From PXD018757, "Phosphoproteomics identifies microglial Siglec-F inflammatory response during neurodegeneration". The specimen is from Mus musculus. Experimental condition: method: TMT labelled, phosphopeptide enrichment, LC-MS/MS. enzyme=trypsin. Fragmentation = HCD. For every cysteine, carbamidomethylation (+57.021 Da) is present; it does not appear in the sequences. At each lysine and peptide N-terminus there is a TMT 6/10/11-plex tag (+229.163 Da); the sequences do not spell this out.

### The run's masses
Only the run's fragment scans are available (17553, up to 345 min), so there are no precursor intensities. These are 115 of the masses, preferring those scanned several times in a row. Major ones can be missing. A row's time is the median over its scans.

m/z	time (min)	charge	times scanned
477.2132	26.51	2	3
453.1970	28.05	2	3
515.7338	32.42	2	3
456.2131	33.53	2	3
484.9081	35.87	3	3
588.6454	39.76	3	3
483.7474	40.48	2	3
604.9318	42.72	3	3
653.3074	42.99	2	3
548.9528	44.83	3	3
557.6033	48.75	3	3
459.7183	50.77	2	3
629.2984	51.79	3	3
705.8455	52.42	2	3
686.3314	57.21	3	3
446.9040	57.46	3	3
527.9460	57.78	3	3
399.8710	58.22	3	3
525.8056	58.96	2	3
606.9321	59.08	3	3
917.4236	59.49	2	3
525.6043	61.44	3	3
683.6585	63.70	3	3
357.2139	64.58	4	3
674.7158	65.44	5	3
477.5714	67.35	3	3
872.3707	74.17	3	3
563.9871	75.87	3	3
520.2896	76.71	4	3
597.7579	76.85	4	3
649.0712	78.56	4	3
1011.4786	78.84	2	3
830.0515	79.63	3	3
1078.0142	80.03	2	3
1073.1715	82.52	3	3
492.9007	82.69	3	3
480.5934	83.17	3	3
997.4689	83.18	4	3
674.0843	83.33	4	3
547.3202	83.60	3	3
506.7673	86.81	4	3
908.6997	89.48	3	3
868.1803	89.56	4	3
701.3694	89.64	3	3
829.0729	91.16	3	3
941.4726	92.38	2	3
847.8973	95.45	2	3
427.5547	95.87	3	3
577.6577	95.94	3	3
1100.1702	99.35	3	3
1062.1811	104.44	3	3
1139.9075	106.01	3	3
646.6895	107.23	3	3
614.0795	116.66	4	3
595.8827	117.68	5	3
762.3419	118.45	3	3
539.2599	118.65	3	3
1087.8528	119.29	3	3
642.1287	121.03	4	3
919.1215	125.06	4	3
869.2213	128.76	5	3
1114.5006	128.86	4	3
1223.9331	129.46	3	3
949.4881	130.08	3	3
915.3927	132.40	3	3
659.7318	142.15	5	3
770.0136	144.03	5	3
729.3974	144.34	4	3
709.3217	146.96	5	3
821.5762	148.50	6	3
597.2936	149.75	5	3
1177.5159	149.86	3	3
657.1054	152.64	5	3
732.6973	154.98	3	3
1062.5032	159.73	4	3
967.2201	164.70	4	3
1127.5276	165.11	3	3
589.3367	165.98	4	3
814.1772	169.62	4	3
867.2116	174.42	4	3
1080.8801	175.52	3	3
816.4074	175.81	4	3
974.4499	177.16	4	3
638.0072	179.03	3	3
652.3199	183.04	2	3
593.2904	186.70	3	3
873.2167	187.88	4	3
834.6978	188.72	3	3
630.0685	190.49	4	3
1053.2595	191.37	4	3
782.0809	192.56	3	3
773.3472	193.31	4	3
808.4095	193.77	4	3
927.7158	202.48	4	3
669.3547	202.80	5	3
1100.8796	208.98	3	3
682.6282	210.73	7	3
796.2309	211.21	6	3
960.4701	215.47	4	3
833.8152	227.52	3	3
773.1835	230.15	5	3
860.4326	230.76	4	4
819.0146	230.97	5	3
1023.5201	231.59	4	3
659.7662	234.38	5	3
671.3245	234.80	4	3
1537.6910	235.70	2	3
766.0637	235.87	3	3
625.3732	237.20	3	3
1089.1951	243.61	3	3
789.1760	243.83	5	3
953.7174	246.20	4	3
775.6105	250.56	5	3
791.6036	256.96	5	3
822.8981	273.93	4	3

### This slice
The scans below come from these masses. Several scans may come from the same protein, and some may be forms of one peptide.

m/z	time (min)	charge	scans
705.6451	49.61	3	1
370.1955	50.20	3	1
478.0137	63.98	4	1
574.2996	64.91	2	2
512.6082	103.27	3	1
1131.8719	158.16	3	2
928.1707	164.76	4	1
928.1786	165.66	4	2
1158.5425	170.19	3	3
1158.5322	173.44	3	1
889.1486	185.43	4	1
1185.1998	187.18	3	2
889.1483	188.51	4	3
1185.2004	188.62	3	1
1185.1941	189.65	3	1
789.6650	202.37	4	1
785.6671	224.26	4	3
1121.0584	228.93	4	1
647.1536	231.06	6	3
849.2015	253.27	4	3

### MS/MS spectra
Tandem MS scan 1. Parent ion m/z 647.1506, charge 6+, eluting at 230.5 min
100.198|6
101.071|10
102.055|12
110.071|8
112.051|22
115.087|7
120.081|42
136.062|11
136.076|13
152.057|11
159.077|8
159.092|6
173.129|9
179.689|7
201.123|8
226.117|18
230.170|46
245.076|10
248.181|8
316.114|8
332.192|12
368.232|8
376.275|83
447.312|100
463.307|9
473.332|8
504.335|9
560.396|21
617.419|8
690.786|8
Call: none found

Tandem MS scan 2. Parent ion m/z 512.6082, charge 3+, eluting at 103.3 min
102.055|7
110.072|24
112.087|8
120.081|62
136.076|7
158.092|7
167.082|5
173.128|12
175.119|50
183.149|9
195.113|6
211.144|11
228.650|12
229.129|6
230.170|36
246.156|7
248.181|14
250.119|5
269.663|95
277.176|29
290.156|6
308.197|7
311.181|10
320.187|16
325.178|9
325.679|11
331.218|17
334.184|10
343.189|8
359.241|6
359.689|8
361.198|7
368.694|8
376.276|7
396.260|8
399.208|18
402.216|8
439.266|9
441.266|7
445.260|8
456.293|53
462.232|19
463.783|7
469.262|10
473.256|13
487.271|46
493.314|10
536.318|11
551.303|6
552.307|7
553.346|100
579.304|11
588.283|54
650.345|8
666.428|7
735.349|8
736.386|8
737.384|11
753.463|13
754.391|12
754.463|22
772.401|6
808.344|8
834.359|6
Call: TSS(ph)PTSLPPLAR - favoured; or TS(ph)SPTSLPPLAR - outside chance
Same sequence; the site is what is uncertain.
What each peak is (top candidate):
175.119  y(1)
246.156  y(2)
359.241  y(3)
456.293  y(4)
228.650  y(4)++
553.346  y(5)
277.176  y(5)++
666.428  y(6)
753.463  y(7)
331.218  b(1)
158.092  y(1)-NH3
229.129  y(2)-NH3
439.266  y(4)-NH3
536.318  y(5)-NH3
487.271  b(3)-H3PO4
772.401  b(6)-H3PO4
308.197  internal LPP
112.087  Imm-R-NH3
230.170  cleaved tag

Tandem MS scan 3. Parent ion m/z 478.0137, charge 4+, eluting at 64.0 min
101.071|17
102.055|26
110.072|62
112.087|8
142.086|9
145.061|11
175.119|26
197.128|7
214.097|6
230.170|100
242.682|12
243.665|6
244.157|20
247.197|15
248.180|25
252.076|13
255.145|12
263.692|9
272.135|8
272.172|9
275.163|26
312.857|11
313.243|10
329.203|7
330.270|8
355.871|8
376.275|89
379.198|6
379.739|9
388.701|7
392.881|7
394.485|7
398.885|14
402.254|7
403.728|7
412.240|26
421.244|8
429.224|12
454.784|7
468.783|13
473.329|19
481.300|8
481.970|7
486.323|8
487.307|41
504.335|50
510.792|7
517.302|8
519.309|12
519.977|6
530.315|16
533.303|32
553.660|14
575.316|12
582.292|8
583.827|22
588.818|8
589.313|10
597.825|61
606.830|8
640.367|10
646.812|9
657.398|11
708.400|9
Call: RRDPS(ph)LEEIQK - secure
What each peak is:
376.275  y(1)
504.335  y(2)
657.398  b(3)
329.203  b(3)++
582.292  b(7)++
646.812  b(8)++
486.323  y(2)-H2O
487.307  y(2)-NH3
244.157  y(2)-NH3++
640.367  b(3)-NH3
412.240  b(5)-H3PO4++
468.783  b(6)-H3PO4++
533.303  b(7)-H3PO4++
597.825  b(8)-H3PO4++
101.071  Imm-Q
102.055  Imm-E
112.087  Imm-R-NH3
230.170  cleaved tag

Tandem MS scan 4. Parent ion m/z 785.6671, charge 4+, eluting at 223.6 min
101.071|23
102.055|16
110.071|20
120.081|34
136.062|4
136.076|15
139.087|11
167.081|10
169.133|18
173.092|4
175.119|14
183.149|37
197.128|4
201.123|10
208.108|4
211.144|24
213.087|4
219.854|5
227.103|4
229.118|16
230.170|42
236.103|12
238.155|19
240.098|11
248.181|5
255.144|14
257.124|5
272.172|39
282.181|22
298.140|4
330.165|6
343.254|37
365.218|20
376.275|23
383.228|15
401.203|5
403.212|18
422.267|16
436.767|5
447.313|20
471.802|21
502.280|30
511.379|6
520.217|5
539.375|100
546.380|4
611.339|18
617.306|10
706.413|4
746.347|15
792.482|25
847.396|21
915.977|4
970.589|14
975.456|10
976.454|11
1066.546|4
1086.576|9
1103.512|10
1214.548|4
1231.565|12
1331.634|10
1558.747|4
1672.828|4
Call: IPVPSS(ph)PVPIATIDLVQQQTEDVMPR - favoured; or IPVPS(ph)SPVPIATIDLVQQQTEDVMPR - outside chance
Same sequence; the site is what is uncertain.
What each peak is (top candidate):
175.119  y(1)
272.172  y(2)
403.212  y(3)
502.280  y(4)
617.306  y(5)
746.347  y(6)
847.396  y(7)
975.456  y(8)
1103.512  y(9)
1231.565  y(10)
1558.747  y(13)
343.254  b(1)
539.375  b(3)
1086.576  b(8)
255.144  y(2)-NH3
1214.548  y(10)-NH3
792.482  b(6)-H3PO4
511.379  a(3)
282.181  internal PIA
330.165  internal TID
383.228  internal PIAT
401.203  internal ATID
611.339  internal PIATID
101.071  Imm-Q
102.055  Imm-E
230.170  cleaved tag
976.454  y(8) 13C

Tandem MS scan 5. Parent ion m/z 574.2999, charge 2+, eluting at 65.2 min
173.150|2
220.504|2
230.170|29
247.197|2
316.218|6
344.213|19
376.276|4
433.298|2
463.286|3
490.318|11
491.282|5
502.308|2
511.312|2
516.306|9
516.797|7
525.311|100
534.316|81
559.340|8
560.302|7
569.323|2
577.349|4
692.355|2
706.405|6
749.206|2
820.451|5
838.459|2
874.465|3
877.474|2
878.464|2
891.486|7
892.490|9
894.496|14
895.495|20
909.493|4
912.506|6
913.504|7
Call: none found

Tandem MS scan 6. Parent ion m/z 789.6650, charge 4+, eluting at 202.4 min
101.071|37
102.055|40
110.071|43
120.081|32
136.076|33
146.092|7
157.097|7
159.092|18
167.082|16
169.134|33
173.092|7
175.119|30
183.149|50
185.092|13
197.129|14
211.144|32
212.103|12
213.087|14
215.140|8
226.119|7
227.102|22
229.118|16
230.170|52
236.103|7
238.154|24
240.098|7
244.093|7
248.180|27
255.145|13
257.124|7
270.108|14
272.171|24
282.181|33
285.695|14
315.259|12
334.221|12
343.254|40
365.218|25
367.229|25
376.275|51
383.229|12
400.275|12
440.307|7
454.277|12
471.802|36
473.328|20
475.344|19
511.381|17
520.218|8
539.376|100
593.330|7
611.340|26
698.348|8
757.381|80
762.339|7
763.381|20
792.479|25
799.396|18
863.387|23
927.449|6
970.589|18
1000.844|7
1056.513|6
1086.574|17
Call: IPVPSS(ph)PVPIATIDLVQQQTEDVM(ox)PR - uncertain; or IPVPS(ph)SPVPIATIDLVQQQTEDVM(ox)PR - outside chance
Same sequence; the site is what is uncertain.
What each peak is (top candidate):
175.119  y(1)
272.171  y(2)
762.339  y(6)
863.387  y(7)
343.254  b(1)
440.307  b(2)
539.376  b(3)
1086.574  b(8)
255.145  y(2)-NH3
454.277  y(4)-CH4SO
698.348  y(6)-CH4SO
799.396  y(7)-CH4SO
927.449  y(8)-CH4SO
792.479  b(6)-H3PO4
315.259  a(1)
511.381  a(3)
282.181  internal PIA
383.229  internal PIAT
611.340  internal PIATID
101.071  Imm-Q
102.055  Imm-E
230.170  cleaved tag

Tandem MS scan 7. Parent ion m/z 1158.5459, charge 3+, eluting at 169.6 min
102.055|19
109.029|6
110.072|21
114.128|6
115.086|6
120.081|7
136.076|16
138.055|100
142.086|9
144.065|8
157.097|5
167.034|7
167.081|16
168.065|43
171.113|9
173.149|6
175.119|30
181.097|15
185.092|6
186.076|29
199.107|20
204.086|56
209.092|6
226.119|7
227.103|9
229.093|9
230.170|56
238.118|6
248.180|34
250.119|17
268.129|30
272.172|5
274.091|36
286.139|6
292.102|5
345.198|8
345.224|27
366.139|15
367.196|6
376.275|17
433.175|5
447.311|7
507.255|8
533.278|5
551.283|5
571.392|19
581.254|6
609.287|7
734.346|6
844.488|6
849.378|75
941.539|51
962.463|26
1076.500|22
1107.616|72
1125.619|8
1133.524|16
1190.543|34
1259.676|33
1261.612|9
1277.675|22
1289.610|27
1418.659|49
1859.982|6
Call: DTSSNDINGGVEPTPSTVST(ph)PS(ph)PSADLLGLR - uncertain; or DTSSNDINGGVEPT(ph)PSTVSTPS(ph)PSADLLGLR - outside chance; or DTSSNDINGGVEPTPSTVS(ph)TPS(ph)PSADLLGLR - outside chance; or DTSSNDINGGVEPTPS(ph)TVSTPS(ph)PSADLLGLR - outside chance
Same sequence; the site is what is uncertain.
What each peak is (top candidate):
175.119  y(1)
345.224  y(3)
571.392  y(5)
844.488  y(8)
941.539  y(9)
345.198  b(1)
533.278  b(3)
734.346  b(5)
849.378  b(6)
962.463  b(7)
1076.500  b(8)
1133.524  b(9)
1190.543  b(10)
1289.610  b(11)
1418.659  b(12)
1107.616  y(11)-H3PO4
1261.612  a(11)
229.093  internal NGG
268.129  internal GVE-H2O
286.139  internal GVE
102.055  Imm-E
230.170  cleaved tag

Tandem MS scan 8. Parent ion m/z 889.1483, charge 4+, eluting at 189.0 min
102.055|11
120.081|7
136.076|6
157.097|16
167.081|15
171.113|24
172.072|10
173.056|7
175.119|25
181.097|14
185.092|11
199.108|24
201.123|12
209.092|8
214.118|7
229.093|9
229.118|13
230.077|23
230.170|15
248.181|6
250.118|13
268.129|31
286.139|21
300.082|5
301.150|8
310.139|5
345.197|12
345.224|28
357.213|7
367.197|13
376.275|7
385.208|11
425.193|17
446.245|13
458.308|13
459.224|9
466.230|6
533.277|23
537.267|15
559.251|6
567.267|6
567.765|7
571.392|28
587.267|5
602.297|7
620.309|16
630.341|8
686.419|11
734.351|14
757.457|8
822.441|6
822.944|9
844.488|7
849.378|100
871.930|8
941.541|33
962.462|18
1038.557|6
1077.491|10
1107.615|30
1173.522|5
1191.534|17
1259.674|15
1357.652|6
Call: DTSSNDINGGVEPT(ph)PSTVST(ph)PS(ph)PSADLLGLR - outside chance; or DTSSNDINGGVEPTPSTVS(ph)T(ph)PS(ph)PSADLLGLR - outside chance; or DTSSNDINGGVEPTPS(ph)TVST(ph)PS(ph)PSADLLGLR - outside chance; or DTSSNDINGGVEPT(ph)PS(ph)TVSTPS(ph)PSADLLGLR - outside chance
Same sequence; the site is what is uncertain.
What each peak is (top candidate):
175.119  y(1)
345.224  y(3)
458.308  y(4)
571.392  y(5)
686.419  y(6)
757.457  y(7)
844.488  y(8)
941.541  y(9)
345.197  b(1)
446.245  b(2)
533.277  b(3)
620.309  b(4)
734.351  b(5)
849.378  b(6)
962.462  b(7)
1107.615  y(11)-H3PO4
602.297  b(4)-H2O
1173.522  b(10)-NH3
157.097  internal GV
167.081  internal PS-H2O
171.113  internal LG
172.072  internal NG
185.092  internal PS
201.123  internal TV
214.118  internal GGV
229.093  internal NGG
229.118  internal DI
230.077  internal ND
268.129  internal GVE-H2O
286.139  internal GVE
385.208  internal PSTV
102.055  Imm-E
230.170  cleaved tag

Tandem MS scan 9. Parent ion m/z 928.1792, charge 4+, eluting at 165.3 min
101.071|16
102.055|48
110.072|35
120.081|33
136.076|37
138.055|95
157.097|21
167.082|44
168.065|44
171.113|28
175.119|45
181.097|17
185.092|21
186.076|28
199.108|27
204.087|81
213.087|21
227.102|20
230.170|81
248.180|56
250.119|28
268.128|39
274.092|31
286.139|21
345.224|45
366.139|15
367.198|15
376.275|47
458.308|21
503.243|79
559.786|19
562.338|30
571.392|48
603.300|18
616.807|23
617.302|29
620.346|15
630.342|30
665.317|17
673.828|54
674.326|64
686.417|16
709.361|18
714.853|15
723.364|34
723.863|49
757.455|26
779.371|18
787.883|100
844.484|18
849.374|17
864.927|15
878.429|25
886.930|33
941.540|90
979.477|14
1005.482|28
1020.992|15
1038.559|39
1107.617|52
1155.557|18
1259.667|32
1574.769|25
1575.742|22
Call: RDTSSNDINGGVEPTPSTVS(ph)T(ph)PS(ph)PSADLLGLR - outside chance; or RDTSSNDINGGVEPTPS(ph)TVST(ph)PS(ph)PSADLLGLR - outside chance; or RDTSSNDINGGVEPTPST(ph)VST(ph)PS(ph)PSADLLGLR - outside chance; or RDTSSNDINGGVEPTPS(ph)TVS(ph)TPS(ph)PSADLLGLR - outside chance
Same sequence; the site is what is uncertain.
What each peak is (top candidate):
175.119  y(1)
345.224  y(3)
458.308  y(4)
571.392  y(5)
686.417  y(6)
757.455  y(7)
844.484  y(8)
941.540  y(9)
603.300  y(11)++
1005.482  b(7)
503.243  b(7)++
559.786  b(8)++
616.807  b(9)++
673.828  b(11)++
723.364  b(12)++
1574.769  b(13)
787.883  b(13)++
886.930  b(15)++
1107.617  y(11)-H3PO4
665.317  b(11)-NH3++
714.853  b(12)-NH3++
779.371  b(13)-NH3++
1020.992  b(18)-NH3++
268.128  internal GVE-H2O
286.139  internal GVE
102.055  Imm-E
230.170  cleaved tag
617.302  b(9)++ 13C
674.326  b(11)++ 13C
723.863  b(12)++ 13C

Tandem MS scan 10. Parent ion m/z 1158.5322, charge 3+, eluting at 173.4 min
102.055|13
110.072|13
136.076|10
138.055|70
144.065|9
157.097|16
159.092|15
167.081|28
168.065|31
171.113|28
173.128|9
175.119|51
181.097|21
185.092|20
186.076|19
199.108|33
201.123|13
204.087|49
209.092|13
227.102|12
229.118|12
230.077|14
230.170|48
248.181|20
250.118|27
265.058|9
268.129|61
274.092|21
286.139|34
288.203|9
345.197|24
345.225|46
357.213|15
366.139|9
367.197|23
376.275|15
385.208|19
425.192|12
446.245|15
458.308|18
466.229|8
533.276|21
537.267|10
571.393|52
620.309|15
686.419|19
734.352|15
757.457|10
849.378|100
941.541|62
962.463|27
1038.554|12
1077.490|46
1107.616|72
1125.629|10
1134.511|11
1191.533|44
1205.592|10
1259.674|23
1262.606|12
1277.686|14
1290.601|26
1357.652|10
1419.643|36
Call: DTSSNDINGGVEPTPSTVST(ph)PS(ph)PSADLLGLR - uncertain; or DTSSNDINGGVEPT(ph)PSTVSTPS(ph)PSADLLGLR - outside chance; or DTSSNDINGGVEPTPSTVS(ph)TPS(ph)PSADLLGLR - outside chance; or DTSSNDINGGVEPTPS(ph)TVSTPS(ph)PSADLLGLR - outside chance
Same sequence; the site is what is uncertain.
What each peak is (top candidate):
175.119  y(1)
288.203  y(2)
345.225  y(3)
458.308  y(4)
571.393  y(5)
686.419  y(6)
757.457  y(7)
941.541  y(9)
1205.592  y(11)
345.197  b(1)
446.245  b(2)
533.276  b(3)
620.309  b(4)
734.352  b(5)
849.378  b(6)
962.463  b(7)
1107.616  y(11)-H3PO4
268.129  internal GVE-H2O
286.139  internal GVE
385.208  internal PSTV
102.055  Imm-E
230.170  cleaved tag

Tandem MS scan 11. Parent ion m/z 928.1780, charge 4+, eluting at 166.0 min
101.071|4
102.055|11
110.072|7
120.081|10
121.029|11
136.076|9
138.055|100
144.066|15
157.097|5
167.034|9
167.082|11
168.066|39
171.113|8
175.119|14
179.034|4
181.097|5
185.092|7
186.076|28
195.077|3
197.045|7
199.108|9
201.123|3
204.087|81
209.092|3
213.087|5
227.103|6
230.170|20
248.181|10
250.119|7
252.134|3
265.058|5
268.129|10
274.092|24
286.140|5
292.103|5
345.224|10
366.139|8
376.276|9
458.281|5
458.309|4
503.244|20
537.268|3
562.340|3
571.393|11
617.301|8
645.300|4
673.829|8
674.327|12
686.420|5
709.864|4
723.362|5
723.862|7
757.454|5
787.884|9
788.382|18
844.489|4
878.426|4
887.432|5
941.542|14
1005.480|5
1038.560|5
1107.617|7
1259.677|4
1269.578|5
Call: RDTSSNDINGGVEPT(ph)PSTVST(ph)PS(ph)PSADLLGLR - outside chance; or RDTSSNDINGGVEPTPSTVS(ph)T(ph)PS(ph)PSADLLGLR - outside chance; or RDTSSNDINGGVEPT(ph)PSTVS(ph)TPS(ph)PSADLLGLR - outside chance; or RDTSSNDINGGVEPTPS(ph)TVST(ph)PS(ph)PSADLLGLR - outside chance
Same sequence; the site is what is uncertain.
What each peak is (top candidate):
175.119  y(1)
345.224  y(3)
458.309  y(4)
571.393  y(5)
686.420  y(6)
757.454  y(7)
844.489  y(8)
941.542  y(9)
1005.480  b(7)
503.244  b(7)++
673.829  b(11)++
723.362  b(12)++
787.884  b(13)++
1107.617  y(11)-H3PO4
102.055  Imm-E
230.170  cleaved tag
674.327  b(11)++ 13C
723.862  b(12)++ 13C

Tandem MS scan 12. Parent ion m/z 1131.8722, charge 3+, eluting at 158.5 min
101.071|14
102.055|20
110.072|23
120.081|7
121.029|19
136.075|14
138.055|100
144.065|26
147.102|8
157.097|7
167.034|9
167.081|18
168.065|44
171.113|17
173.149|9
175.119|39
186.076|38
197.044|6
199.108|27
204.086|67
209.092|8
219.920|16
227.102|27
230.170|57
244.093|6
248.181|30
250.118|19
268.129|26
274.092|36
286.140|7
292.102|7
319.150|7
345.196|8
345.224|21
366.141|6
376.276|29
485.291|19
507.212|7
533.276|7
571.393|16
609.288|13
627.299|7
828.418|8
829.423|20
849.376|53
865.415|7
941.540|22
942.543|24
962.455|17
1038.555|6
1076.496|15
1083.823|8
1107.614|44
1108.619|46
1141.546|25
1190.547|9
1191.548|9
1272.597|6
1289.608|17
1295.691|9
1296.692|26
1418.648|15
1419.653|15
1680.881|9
Call: DTSSNDINGGVEPTPSTVSTPS(ph)PSADLLGLR - probable
What each peak is:
175.119  y(1)
345.224  y(3)
571.393  y(5)
941.540  y(9)
345.196  b(1)
533.276  b(3)
849.376  b(6)
962.455  b(7)
1076.496  b(8)
1190.547  b(10)
1289.608  b(11)
1418.648  b(12)
1107.614  y(11)-H3PO4
1295.691  y(13)-H3PO4
1272.597  b(11)-NH3
268.129  internal GVE-H2O
286.140  internal GVE
102.055  Imm-E
230.170  cleaved tag
942.543  y(9) 13C
1108.619  y(11)-H3PO4 13C
1191.548  b(10) 13C
1419.653  b(12) 13C

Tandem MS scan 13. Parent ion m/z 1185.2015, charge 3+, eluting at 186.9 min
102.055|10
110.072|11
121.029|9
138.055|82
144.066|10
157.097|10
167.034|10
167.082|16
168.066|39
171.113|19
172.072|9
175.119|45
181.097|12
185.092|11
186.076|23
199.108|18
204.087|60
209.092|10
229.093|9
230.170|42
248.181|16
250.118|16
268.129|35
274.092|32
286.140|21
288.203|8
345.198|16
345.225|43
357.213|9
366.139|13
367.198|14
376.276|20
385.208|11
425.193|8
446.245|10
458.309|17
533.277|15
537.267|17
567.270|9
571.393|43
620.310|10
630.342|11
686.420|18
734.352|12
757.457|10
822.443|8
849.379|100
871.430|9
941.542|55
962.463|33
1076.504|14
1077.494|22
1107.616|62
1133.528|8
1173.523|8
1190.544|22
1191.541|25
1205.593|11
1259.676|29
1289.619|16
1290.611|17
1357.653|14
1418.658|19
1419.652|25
Call: DTSSNDINGGVEPT(ph)PSTVST(ph)PS(ph)PSADLLGLR - outside chance; or DTSSNDINGGVEPTPSTVS(ph)T(ph)PS(ph)PSADLLGLR - outside chance; or DTSSNDINGGVEPTPS(ph)TVST(ph)PS(ph)PSADLLGLR - outside chance; or DTSSNDINGGVEPT(ph)PSTVS(ph)TPS(ph)PSADLLGLR - outside chance
Same sequence; the site is what is uncertain.
What each peak is (top candidate):
175.119  y(1)
288.203  y(2)
345.225  y(3)
458.309  y(4)
571.393  y(5)
686.420  y(6)
757.457  y(7)
941.542  y(9)
1205.593  y(11)
345.198  b(1)
446.245  b(2)
533.277  b(3)
620.310  b(4)
734.352  b(5)
849.379  b(6)
962.463  b(7)
1076.504  b(8)
1133.528  b(9)
1190.544  b(10)
1289.619  b(11)
1418.658  b(12)
1107.616  y(11)-H3PO4
1173.523  b(10)-NH3
157.097  internal GV
167.082  internal PS-H2O
171.113  internal LG
172.072  internal NG
185.092  internal PS
229.093  internal NGG
268.129  internal GVE-H2O
286.140  internal GVE
385.208  internal PSTV
102.055  Imm-E
230.170  cleaved tag
1191.541  b(10) 13C
1290.611  b(11) 13C
1419.652  b(12) 13C

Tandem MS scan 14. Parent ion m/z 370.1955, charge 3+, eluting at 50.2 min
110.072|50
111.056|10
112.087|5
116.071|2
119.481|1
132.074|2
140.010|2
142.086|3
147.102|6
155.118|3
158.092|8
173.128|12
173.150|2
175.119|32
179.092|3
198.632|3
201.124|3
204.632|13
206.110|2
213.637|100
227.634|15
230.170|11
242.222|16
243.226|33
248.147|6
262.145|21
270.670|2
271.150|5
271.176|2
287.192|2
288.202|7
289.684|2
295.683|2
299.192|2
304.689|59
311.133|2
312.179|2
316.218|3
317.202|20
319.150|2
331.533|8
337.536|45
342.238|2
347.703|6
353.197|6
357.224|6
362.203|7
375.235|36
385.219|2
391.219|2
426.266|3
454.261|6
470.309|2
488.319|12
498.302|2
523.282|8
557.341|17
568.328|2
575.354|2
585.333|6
Call: SHS(ph)LSIR - secure
What each peak is:
175.119  y(1)
288.202  y(2)
375.235  y(3)
488.319  y(4)
317.202  b(1)
454.261  b(2)
227.634  b(2)++
311.133  b(3)++
158.092  y(1)-NH3
271.176  y(2)-NH3
357.224  y(3)-H2O
470.309  y(4)-H2O
557.341  y(5)-H3PO4
347.703  y(6)-H3PO4++
523.282  b(3)-H3PO4
262.145  b(3)-H3PO4++
362.203  b(5)-H3PO4++
426.266  a(2)
337.536  precursor-H3PO4+++
173.128  internal LS-CO
201.124  internal LS
110.072  Imm-H
112.087  Imm-R-NH3
230.170  cleaved tag

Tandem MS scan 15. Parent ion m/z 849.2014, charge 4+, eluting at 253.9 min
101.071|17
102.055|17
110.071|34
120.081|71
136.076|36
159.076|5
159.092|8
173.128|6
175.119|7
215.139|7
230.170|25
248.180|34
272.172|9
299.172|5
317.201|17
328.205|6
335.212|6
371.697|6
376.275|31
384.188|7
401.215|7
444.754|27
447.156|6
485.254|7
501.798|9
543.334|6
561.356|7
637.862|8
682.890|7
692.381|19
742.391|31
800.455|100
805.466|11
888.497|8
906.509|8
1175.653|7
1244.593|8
Call: AVEYLTLSSVASTDVLATVLEEMPPFPER - probable
What each peak is:
175.119  y(1)
401.215  y(3)
742.391  y(6)
371.697  y(6)++
1244.593  y(10)
692.381  b(4)
805.466  b(5)
906.509  b(6)
384.188  y(3)-NH3
888.497  b(6)-H2O
1175.653  b(9)-H2O
102.055  Imm-E
120.081  Imm-F
136.076  Imm-Y
230.170  cleaved tag

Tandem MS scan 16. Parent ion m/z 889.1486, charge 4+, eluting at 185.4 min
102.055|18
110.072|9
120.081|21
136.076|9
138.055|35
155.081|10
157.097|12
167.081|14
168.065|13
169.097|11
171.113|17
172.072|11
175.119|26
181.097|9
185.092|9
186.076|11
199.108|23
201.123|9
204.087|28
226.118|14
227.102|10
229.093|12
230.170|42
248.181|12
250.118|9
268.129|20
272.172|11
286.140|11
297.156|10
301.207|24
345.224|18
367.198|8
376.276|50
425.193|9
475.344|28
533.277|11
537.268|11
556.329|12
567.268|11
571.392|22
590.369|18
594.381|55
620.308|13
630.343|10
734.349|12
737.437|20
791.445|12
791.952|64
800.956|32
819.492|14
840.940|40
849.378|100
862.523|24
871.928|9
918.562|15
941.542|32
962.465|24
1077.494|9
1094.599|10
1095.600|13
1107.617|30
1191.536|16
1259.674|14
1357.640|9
Call: DTSSNDINGGVEPT(ph)PSTVST(ph)PS(ph)PSADLLGLR - outside chance; or DTSSNDINGGVEPTPSTVS(ph)T(ph)PS(ph)PSADLLGLR - outside chance; or DTSSNDINGGVEPTPS(ph)TVST(ph)PS(ph)PSADLLGLR - outside chance; or DTSSNDINGGVEPT(ph)PSTVS(ph)TPS(ph)PSADLLGLR - outside chance
Same sequence; the site is what is uncertain.
What each peak is (top candidate):
175.119  y(1)
345.224  y(3)
571.392  y(5)
941.542  y(9)
533.277  b(3)
620.308  b(4)
734.349  b(5)
849.378  b(6)
962.465  b(7)
1107.617  y(11)-H3PO4
229.093  internal NGG
268.129  internal GVE-H2O
286.140  internal GVE
102.055  Imm-E
230.170  cleaved tag

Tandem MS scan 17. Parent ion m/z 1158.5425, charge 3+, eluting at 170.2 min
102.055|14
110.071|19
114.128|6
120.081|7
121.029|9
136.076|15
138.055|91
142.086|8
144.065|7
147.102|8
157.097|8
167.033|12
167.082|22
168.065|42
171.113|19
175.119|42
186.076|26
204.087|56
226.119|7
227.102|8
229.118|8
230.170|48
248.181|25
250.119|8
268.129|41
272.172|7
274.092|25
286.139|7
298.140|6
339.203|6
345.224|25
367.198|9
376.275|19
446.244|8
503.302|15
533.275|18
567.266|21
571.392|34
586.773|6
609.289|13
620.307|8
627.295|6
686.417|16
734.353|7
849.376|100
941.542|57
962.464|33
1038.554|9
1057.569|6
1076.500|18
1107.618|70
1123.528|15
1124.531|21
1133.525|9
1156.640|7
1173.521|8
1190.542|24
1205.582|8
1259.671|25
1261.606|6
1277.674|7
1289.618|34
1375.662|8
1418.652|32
Relative to scan 12, the neutral mass is about 80.01 Da heavier. Recurring here: that scan's b(8), b(10), b(11), b(12), y(1), y(3), y(5) and y(9).
Call: DTSSNDINGGVEPTPSTVST(ph)PS(ph)PSADLLGLR - uncertain; or DTSSNDINGGVEPTPSTVS(ph)TPS(ph)PSADLLGLR - outside chance; or DTSSNDINGGVEPT(ph)PSTVSTPS(ph)PSADLLGLR - outside chance
Same sequence; the site is what is uncertain.
What each peak is (top candidate):
175.119  y(1)
345.224  y(3)
571.392  y(5)
686.417  y(6)
941.542  y(9)
1205.582  y(11)
446.244  b(2)
533.275  b(3)
620.307  b(4)
734.353  b(5)
849.376  b(6)
962.464  b(7)
1076.500  b(8)
1133.525  b(9)
1190.542  b(10)
1289.618  b(11)
1418.652  b(12)
1107.618  y(11)-H3PO4
1375.662  y(13)-H3PO4
1173.521  b(10)-NH3
157.097  internal GV
171.113  internal LG
227.102  internal EP
229.118  internal DI
268.129  internal GVE-H2O
286.139  internal GVE
102.055  Imm-E
230.170  cleaved tag

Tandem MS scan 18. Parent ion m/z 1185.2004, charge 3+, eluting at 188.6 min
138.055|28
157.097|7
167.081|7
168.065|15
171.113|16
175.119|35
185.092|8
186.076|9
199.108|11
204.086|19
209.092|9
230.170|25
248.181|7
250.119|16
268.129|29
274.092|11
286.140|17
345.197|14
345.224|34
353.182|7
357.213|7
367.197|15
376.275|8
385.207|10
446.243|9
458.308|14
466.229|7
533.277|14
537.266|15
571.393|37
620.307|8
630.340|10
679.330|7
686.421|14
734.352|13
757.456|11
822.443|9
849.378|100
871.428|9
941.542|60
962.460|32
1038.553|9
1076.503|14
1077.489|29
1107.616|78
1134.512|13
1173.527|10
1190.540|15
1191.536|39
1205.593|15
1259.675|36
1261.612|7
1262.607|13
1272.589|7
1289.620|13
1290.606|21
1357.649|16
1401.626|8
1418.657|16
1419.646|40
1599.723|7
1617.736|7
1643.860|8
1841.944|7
Call: DTSSNDINGGVEPT(ph)PSTVST(ph)PS(ph)PSADLLGLR - outside chance; or DTSSNDINGGVEPTPSTVS(ph)T(ph)PS(ph)PSADLLGLR - outside chance; or DTSSNDINGGVEPTPS(ph)TVST(ph)PS(ph)PSADLLGLR - outside chance; or DTSSNDINGGVEPTPST(ph)VST(ph)PS(ph)PSADLLGLR - outside chance
Same sequence; the site is what is uncertain.
What each peak is (top candidate):
175.119  y(1)
345.224  y(3)
458.308  y(4)
571.393  y(5)
686.421  y(6)
757.456  y(7)
941.542  y(9)
1205.593  y(11)
345.197  b(1)
446.243  b(2)
533.277  b(3)
620.307  b(4)
734.352  b(5)
849.378  b(6)
962.460  b(7)
1076.503  b(8)
1190.540  b(10)
1289.620  b(11)
1418.657  b(12)
1107.616  y(11)-H3PO4
1173.527  b(10)-NH3
1272.589  b(11)-NH3
1401.626  b(12)-NH3
157.097  internal GV
167.081  internal PS-H2O
171.113  internal LG
185.092  internal PS
268.129  internal GVE-H2O
286.140  internal GVE
385.207  internal PSTV
230.170  cleaved tag

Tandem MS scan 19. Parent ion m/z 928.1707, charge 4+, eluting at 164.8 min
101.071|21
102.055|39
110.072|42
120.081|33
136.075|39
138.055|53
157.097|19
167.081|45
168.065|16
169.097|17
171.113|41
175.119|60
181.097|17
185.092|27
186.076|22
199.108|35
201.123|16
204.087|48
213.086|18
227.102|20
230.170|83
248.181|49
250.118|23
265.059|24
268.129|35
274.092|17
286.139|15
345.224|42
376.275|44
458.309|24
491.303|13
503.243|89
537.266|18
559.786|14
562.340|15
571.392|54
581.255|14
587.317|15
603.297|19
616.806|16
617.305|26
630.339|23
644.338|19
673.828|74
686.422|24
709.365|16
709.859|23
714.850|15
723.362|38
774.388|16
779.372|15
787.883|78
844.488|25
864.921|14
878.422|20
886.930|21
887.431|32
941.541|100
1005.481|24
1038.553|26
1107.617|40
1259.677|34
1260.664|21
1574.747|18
Call: RDTSSNDINGGVEPTPSTVS(ph)T(ph)PS(ph)PSADLLGLR - outside chance; or RDTSSNDINGGVEPTPS(ph)TVST(ph)PS(ph)PSADLLGLR - outside chance; or RDTSSNDINGGVEPTPST(ph)VST(ph)PS(ph)PSADLLGLR - outside chance; or RDTSSNDINGGVEPT(ph)PSTVST(ph)PS(ph)PSADLLGLR - outside chance
Same sequence; the site is what is uncertain.
What each peak is (top candidate):
175.119  y(1)
345.224  y(3)
458.309  y(4)
571.392  y(5)
686.422  y(6)
844.488  y(8)
941.541  y(9)
603.297  y(11)++
1005.481  b(7)
503.243  b(7)++
559.786  b(8)++
616.806  b(9)++
673.828  b(11)++
723.362  b(12)++
1574.747  b(13)
787.883  b(13)++
886.930  b(15)++
1107.617  y(11)-H3PO4
714.850  b(12)-NH3++
779.372  b(13)-NH3++
878.422  b(15)-NH3++
157.097  internal GV
167.081  internal PS-H2O
171.113  internal LG
181.097  internal PT-H2O
185.092  internal PS
199.108  internal PT
201.123  internal TV
227.102  internal EP
265.059  internal PS(ph)
268.129  internal GVE-H2O
286.139  internal GVE
102.055  Imm-E
230.170  cleaved tag
887.431  b(15)++ 13C

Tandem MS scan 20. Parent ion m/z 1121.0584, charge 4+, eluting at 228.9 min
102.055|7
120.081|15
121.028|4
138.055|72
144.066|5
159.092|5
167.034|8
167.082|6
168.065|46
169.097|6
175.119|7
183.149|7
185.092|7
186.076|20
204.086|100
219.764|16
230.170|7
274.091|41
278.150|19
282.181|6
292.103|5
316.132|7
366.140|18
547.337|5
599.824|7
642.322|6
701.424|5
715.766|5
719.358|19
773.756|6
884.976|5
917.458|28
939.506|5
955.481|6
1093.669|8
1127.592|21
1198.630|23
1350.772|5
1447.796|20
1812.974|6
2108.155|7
Call: VECTPTPIAPSMLPAFS(ph)PAPPTPPTS(ph)PPCPPVVLSAAIAR - uncertain; or VECTPTPIAPSMLPAFSPAPPT(ph)PPTS(ph)PPCPPVVLSAAIAR - outside chance; or VECTPTPIAPS(ph)MLPAFSPAPPTPPTS(ph)PPCPPVVLSAAIAR - outside chance; or VECTPTPIAPSMLPAFS(ph)PAPPT(ph)PPTSPPCPPVVLSAAIAR - outside chance
Same sequence; the site is what is uncertain.
What each peak is (top candidate):
175.119  y(1)
701.424  y(7)
1093.669  y(11)
547.337  y(11)++
1447.796  y(14)
955.481  y(18)++
719.358  b(4)
917.458  b(6)
1127.592  b(8)
1198.630  b(9)
282.181  internal PIA
316.132  internal PSM
102.055  Imm-E
120.081  Imm-F
230.170  cleaved tag

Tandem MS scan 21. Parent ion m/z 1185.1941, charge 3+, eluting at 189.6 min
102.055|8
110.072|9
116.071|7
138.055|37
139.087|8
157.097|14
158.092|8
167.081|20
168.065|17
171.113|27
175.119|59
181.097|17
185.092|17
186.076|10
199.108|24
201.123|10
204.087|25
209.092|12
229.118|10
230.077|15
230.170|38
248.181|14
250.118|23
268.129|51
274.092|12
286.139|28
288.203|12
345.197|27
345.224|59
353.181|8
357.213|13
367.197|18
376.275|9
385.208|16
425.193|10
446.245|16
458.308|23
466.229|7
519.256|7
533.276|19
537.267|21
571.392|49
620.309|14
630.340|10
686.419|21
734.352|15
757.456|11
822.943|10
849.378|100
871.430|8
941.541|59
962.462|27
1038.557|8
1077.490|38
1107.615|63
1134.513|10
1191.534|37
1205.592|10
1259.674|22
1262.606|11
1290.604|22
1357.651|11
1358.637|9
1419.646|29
Call: DTSSNDINGGVEPT(ph)PSTVST(ph)PS(ph)PSADLLGLR - outside chance; or DTSSNDINGGVEPTPSTVS(ph)T(ph)PS(ph)PSADLLGLR - outside chance; or DTSSNDINGGVEPT(ph)PSTVS(ph)TPS(ph)PSADLLGLR - outside chance; or DTSSNDINGGVEPTPS(ph)TVST(ph)PS(ph)PSADLLGLR - outside chance
Same sequence; the site is what is uncertain.
What each peak is (top candidate):
175.119  y(1)
288.203  y(2)
345.224  y(3)
458.308  y(4)
571.392  y(5)
686.419  y(6)
757.456  y(7)
941.541  y(9)
1205.592  y(11)
345.197  b(1)
446.245  b(2)
533.276  b(3)
620.309  b(4)
734.352  b(5)
849.378  b(6)
962.462  b(7)
158.092  y(1)-NH3
1107.615  y(11)-H3PO4
157.097  internal GV
167.081  internal PS-H2O
171.113  internal LG
185.092  internal PS
201.123  internal TV
229.118  internal DI
230.077  internal ND
268.129  internal GVE-H2O
286.139  internal GVE
385.208  internal PSTV
102.055  Imm-E
230.170  cleaved tag

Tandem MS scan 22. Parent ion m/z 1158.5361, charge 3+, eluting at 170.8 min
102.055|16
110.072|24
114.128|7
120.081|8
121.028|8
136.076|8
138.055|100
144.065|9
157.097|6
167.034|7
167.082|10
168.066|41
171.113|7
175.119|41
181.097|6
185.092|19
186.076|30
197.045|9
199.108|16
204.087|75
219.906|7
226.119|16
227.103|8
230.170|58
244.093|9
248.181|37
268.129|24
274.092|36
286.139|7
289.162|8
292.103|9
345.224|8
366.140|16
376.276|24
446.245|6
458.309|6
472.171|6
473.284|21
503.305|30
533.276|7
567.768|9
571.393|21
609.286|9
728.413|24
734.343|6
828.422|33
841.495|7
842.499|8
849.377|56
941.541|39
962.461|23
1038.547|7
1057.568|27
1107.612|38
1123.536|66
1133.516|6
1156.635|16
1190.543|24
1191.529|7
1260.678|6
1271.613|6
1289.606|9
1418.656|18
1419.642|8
Call: DTSSNDINGGVEPTPSTVST(ph)PS(ph)PSADLLGLR - uncertain; or DTSSNDINGGVEPT(ph)PSTVSTPS(ph)PSADLLGLR - outside chance; or DTSSNDINGGVEPTPSTVS(ph)TPS(ph)PSADLLGLR - outside chance; or DTSSNDINGGVEPTPS(ph)TVSTPS(ph)PSADLLGLR - outside chance
Same sequence; the site is what is uncertain.
What each peak is (top candidate):
175.119  y(1)
345.224  y(3)
458.309  y(4)
571.393  y(5)
941.541  y(9)
446.245  b(2)
533.276  b(3)
734.343  b(5)
849.377  b(6)
962.461  b(7)
1133.516  b(9)
1190.543  b(10)
1289.606  b(11)
1418.656  b(12)
1107.612  y(11)-H3PO4
1271.613  b(11)-H2O
268.129  internal GVE-H2O
286.139  internal GVE
102.055  Imm-E
230.170  cleaved tag

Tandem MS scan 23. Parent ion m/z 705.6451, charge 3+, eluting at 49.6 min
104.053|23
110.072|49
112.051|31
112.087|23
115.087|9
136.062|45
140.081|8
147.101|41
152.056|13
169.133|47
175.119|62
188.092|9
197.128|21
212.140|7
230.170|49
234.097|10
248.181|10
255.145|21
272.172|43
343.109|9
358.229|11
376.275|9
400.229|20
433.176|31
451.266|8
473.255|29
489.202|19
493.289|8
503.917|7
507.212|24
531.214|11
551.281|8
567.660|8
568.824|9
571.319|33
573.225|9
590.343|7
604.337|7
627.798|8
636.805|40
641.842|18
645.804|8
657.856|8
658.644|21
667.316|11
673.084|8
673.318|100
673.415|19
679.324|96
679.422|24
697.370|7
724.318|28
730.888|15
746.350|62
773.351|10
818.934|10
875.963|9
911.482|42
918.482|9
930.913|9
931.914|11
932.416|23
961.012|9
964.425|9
Call: AGDSADMSPCRS(ph)PTTPR - favoured
What each peak is:
175.119  y(1)
272.172  y(2)
571.319  y(5)
358.229  b(2)
473.255  b(3)
746.350  b(6)
964.425  b(8)
255.145  y(2)-NH3
104.053  Imm-M
112.087  Imm-R-NH3
230.170  cleaved tag

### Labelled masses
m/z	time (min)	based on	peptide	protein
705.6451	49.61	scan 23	AGDSADMSPCRS(ph)PTTPR (uncertain)	Rasgrf2, if the peptide is right
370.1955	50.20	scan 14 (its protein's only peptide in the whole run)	SHS(ph)LSIR	Wdr37 (rests on one peptide)
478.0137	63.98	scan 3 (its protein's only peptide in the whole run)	RRDPS(ph)LEEIQK	Stmn4 (rests on one peptide)
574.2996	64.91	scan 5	unknown	-
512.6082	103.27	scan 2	TSS(ph)PTSLPPLAR (site uncertain)	Eif4g3
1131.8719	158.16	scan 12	DTSSNDINGGVEPTPSTVSTPS(ph)PSADLLGLR	Ap2a1
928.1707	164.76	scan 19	RDTSSNDINGGVEPTPSTVS(ph)T(ph)PS(ph)PSADLLGLR (only a guess)	Ap2a1, if the peptide is right
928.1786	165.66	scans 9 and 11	RDTSSNDINGGVEPTPSTVS(ph)T(ph)PS(ph)PSADLLGLR (only a guess)	Ap2a1, if the peptide is right
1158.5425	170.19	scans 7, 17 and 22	DTSSNDINGGVEPTPSTVST(ph)PS(ph)PSADLLGLR (site uncertain)	Ap2a1
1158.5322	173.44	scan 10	DTSSNDINGGVEPTPSTVST(ph)PS(ph)PSADLLGLR (site uncertain)	Ap2a1
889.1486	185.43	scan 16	DTSSNDINGGVEPT(ph)PSTVST(ph)PS(ph)PSADLLGLR (only a guess)	Ap2a1, if the peptide is right
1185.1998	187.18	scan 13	DTSSNDINGGVEPT(ph)PSTVST(ph)PS(ph)PSADLLGLR (only a guess)	Ap2a1, if the peptide is right
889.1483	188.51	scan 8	DTSSNDINGGVEPT(ph)PSTVST(ph)PS(ph)PSADLLGLR (only a guess)	Ap2a1, if the peptide is right
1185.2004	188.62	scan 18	DTSSNDINGGVEPT(ph)PSTVST(ph)PS(ph)PSADLLGLR (only a guess)	Ap2a1, if the peptide is right
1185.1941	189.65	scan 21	DTSSNDINGGVEPT(ph)PSTVST(ph)PS(ph)PSADLLGLR (only a guess)	Ap2a1, if the peptide is right
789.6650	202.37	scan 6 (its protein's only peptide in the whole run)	IPVPSS(ph)PVPIATIDLVQQQTEDVM(ox)PR (site uncertain)	Mfsd6 (rests on one peptide)
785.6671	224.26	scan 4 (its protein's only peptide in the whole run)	IPVPSS(ph)PVPIATIDLVQQQTEDVMPR (site uncertain)	Mfsd6 (rests on one peptide)
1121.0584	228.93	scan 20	VECTPTPIAPSMLPAFS(ph)PAPPTPPTS(ph)PPCPPVVLSAAIAR (only a guess)	Eif4g3, if the peptide is right
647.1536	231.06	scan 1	unknown	-
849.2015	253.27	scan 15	AVEYLTLSSVASTDVLATVLEEMPPFPER	Ap2a1

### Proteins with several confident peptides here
- Scans 10, 12, 15, 17 and 22: 2 peptides of AP-2 complex subunit alpha-1 (Ap2a1, P17426). These scans cover residues 580-608 and 634-664 of its 977 residues. Scans 7, 8, 9, 11, 13, 16, 18, 19 and 21 may belong here too.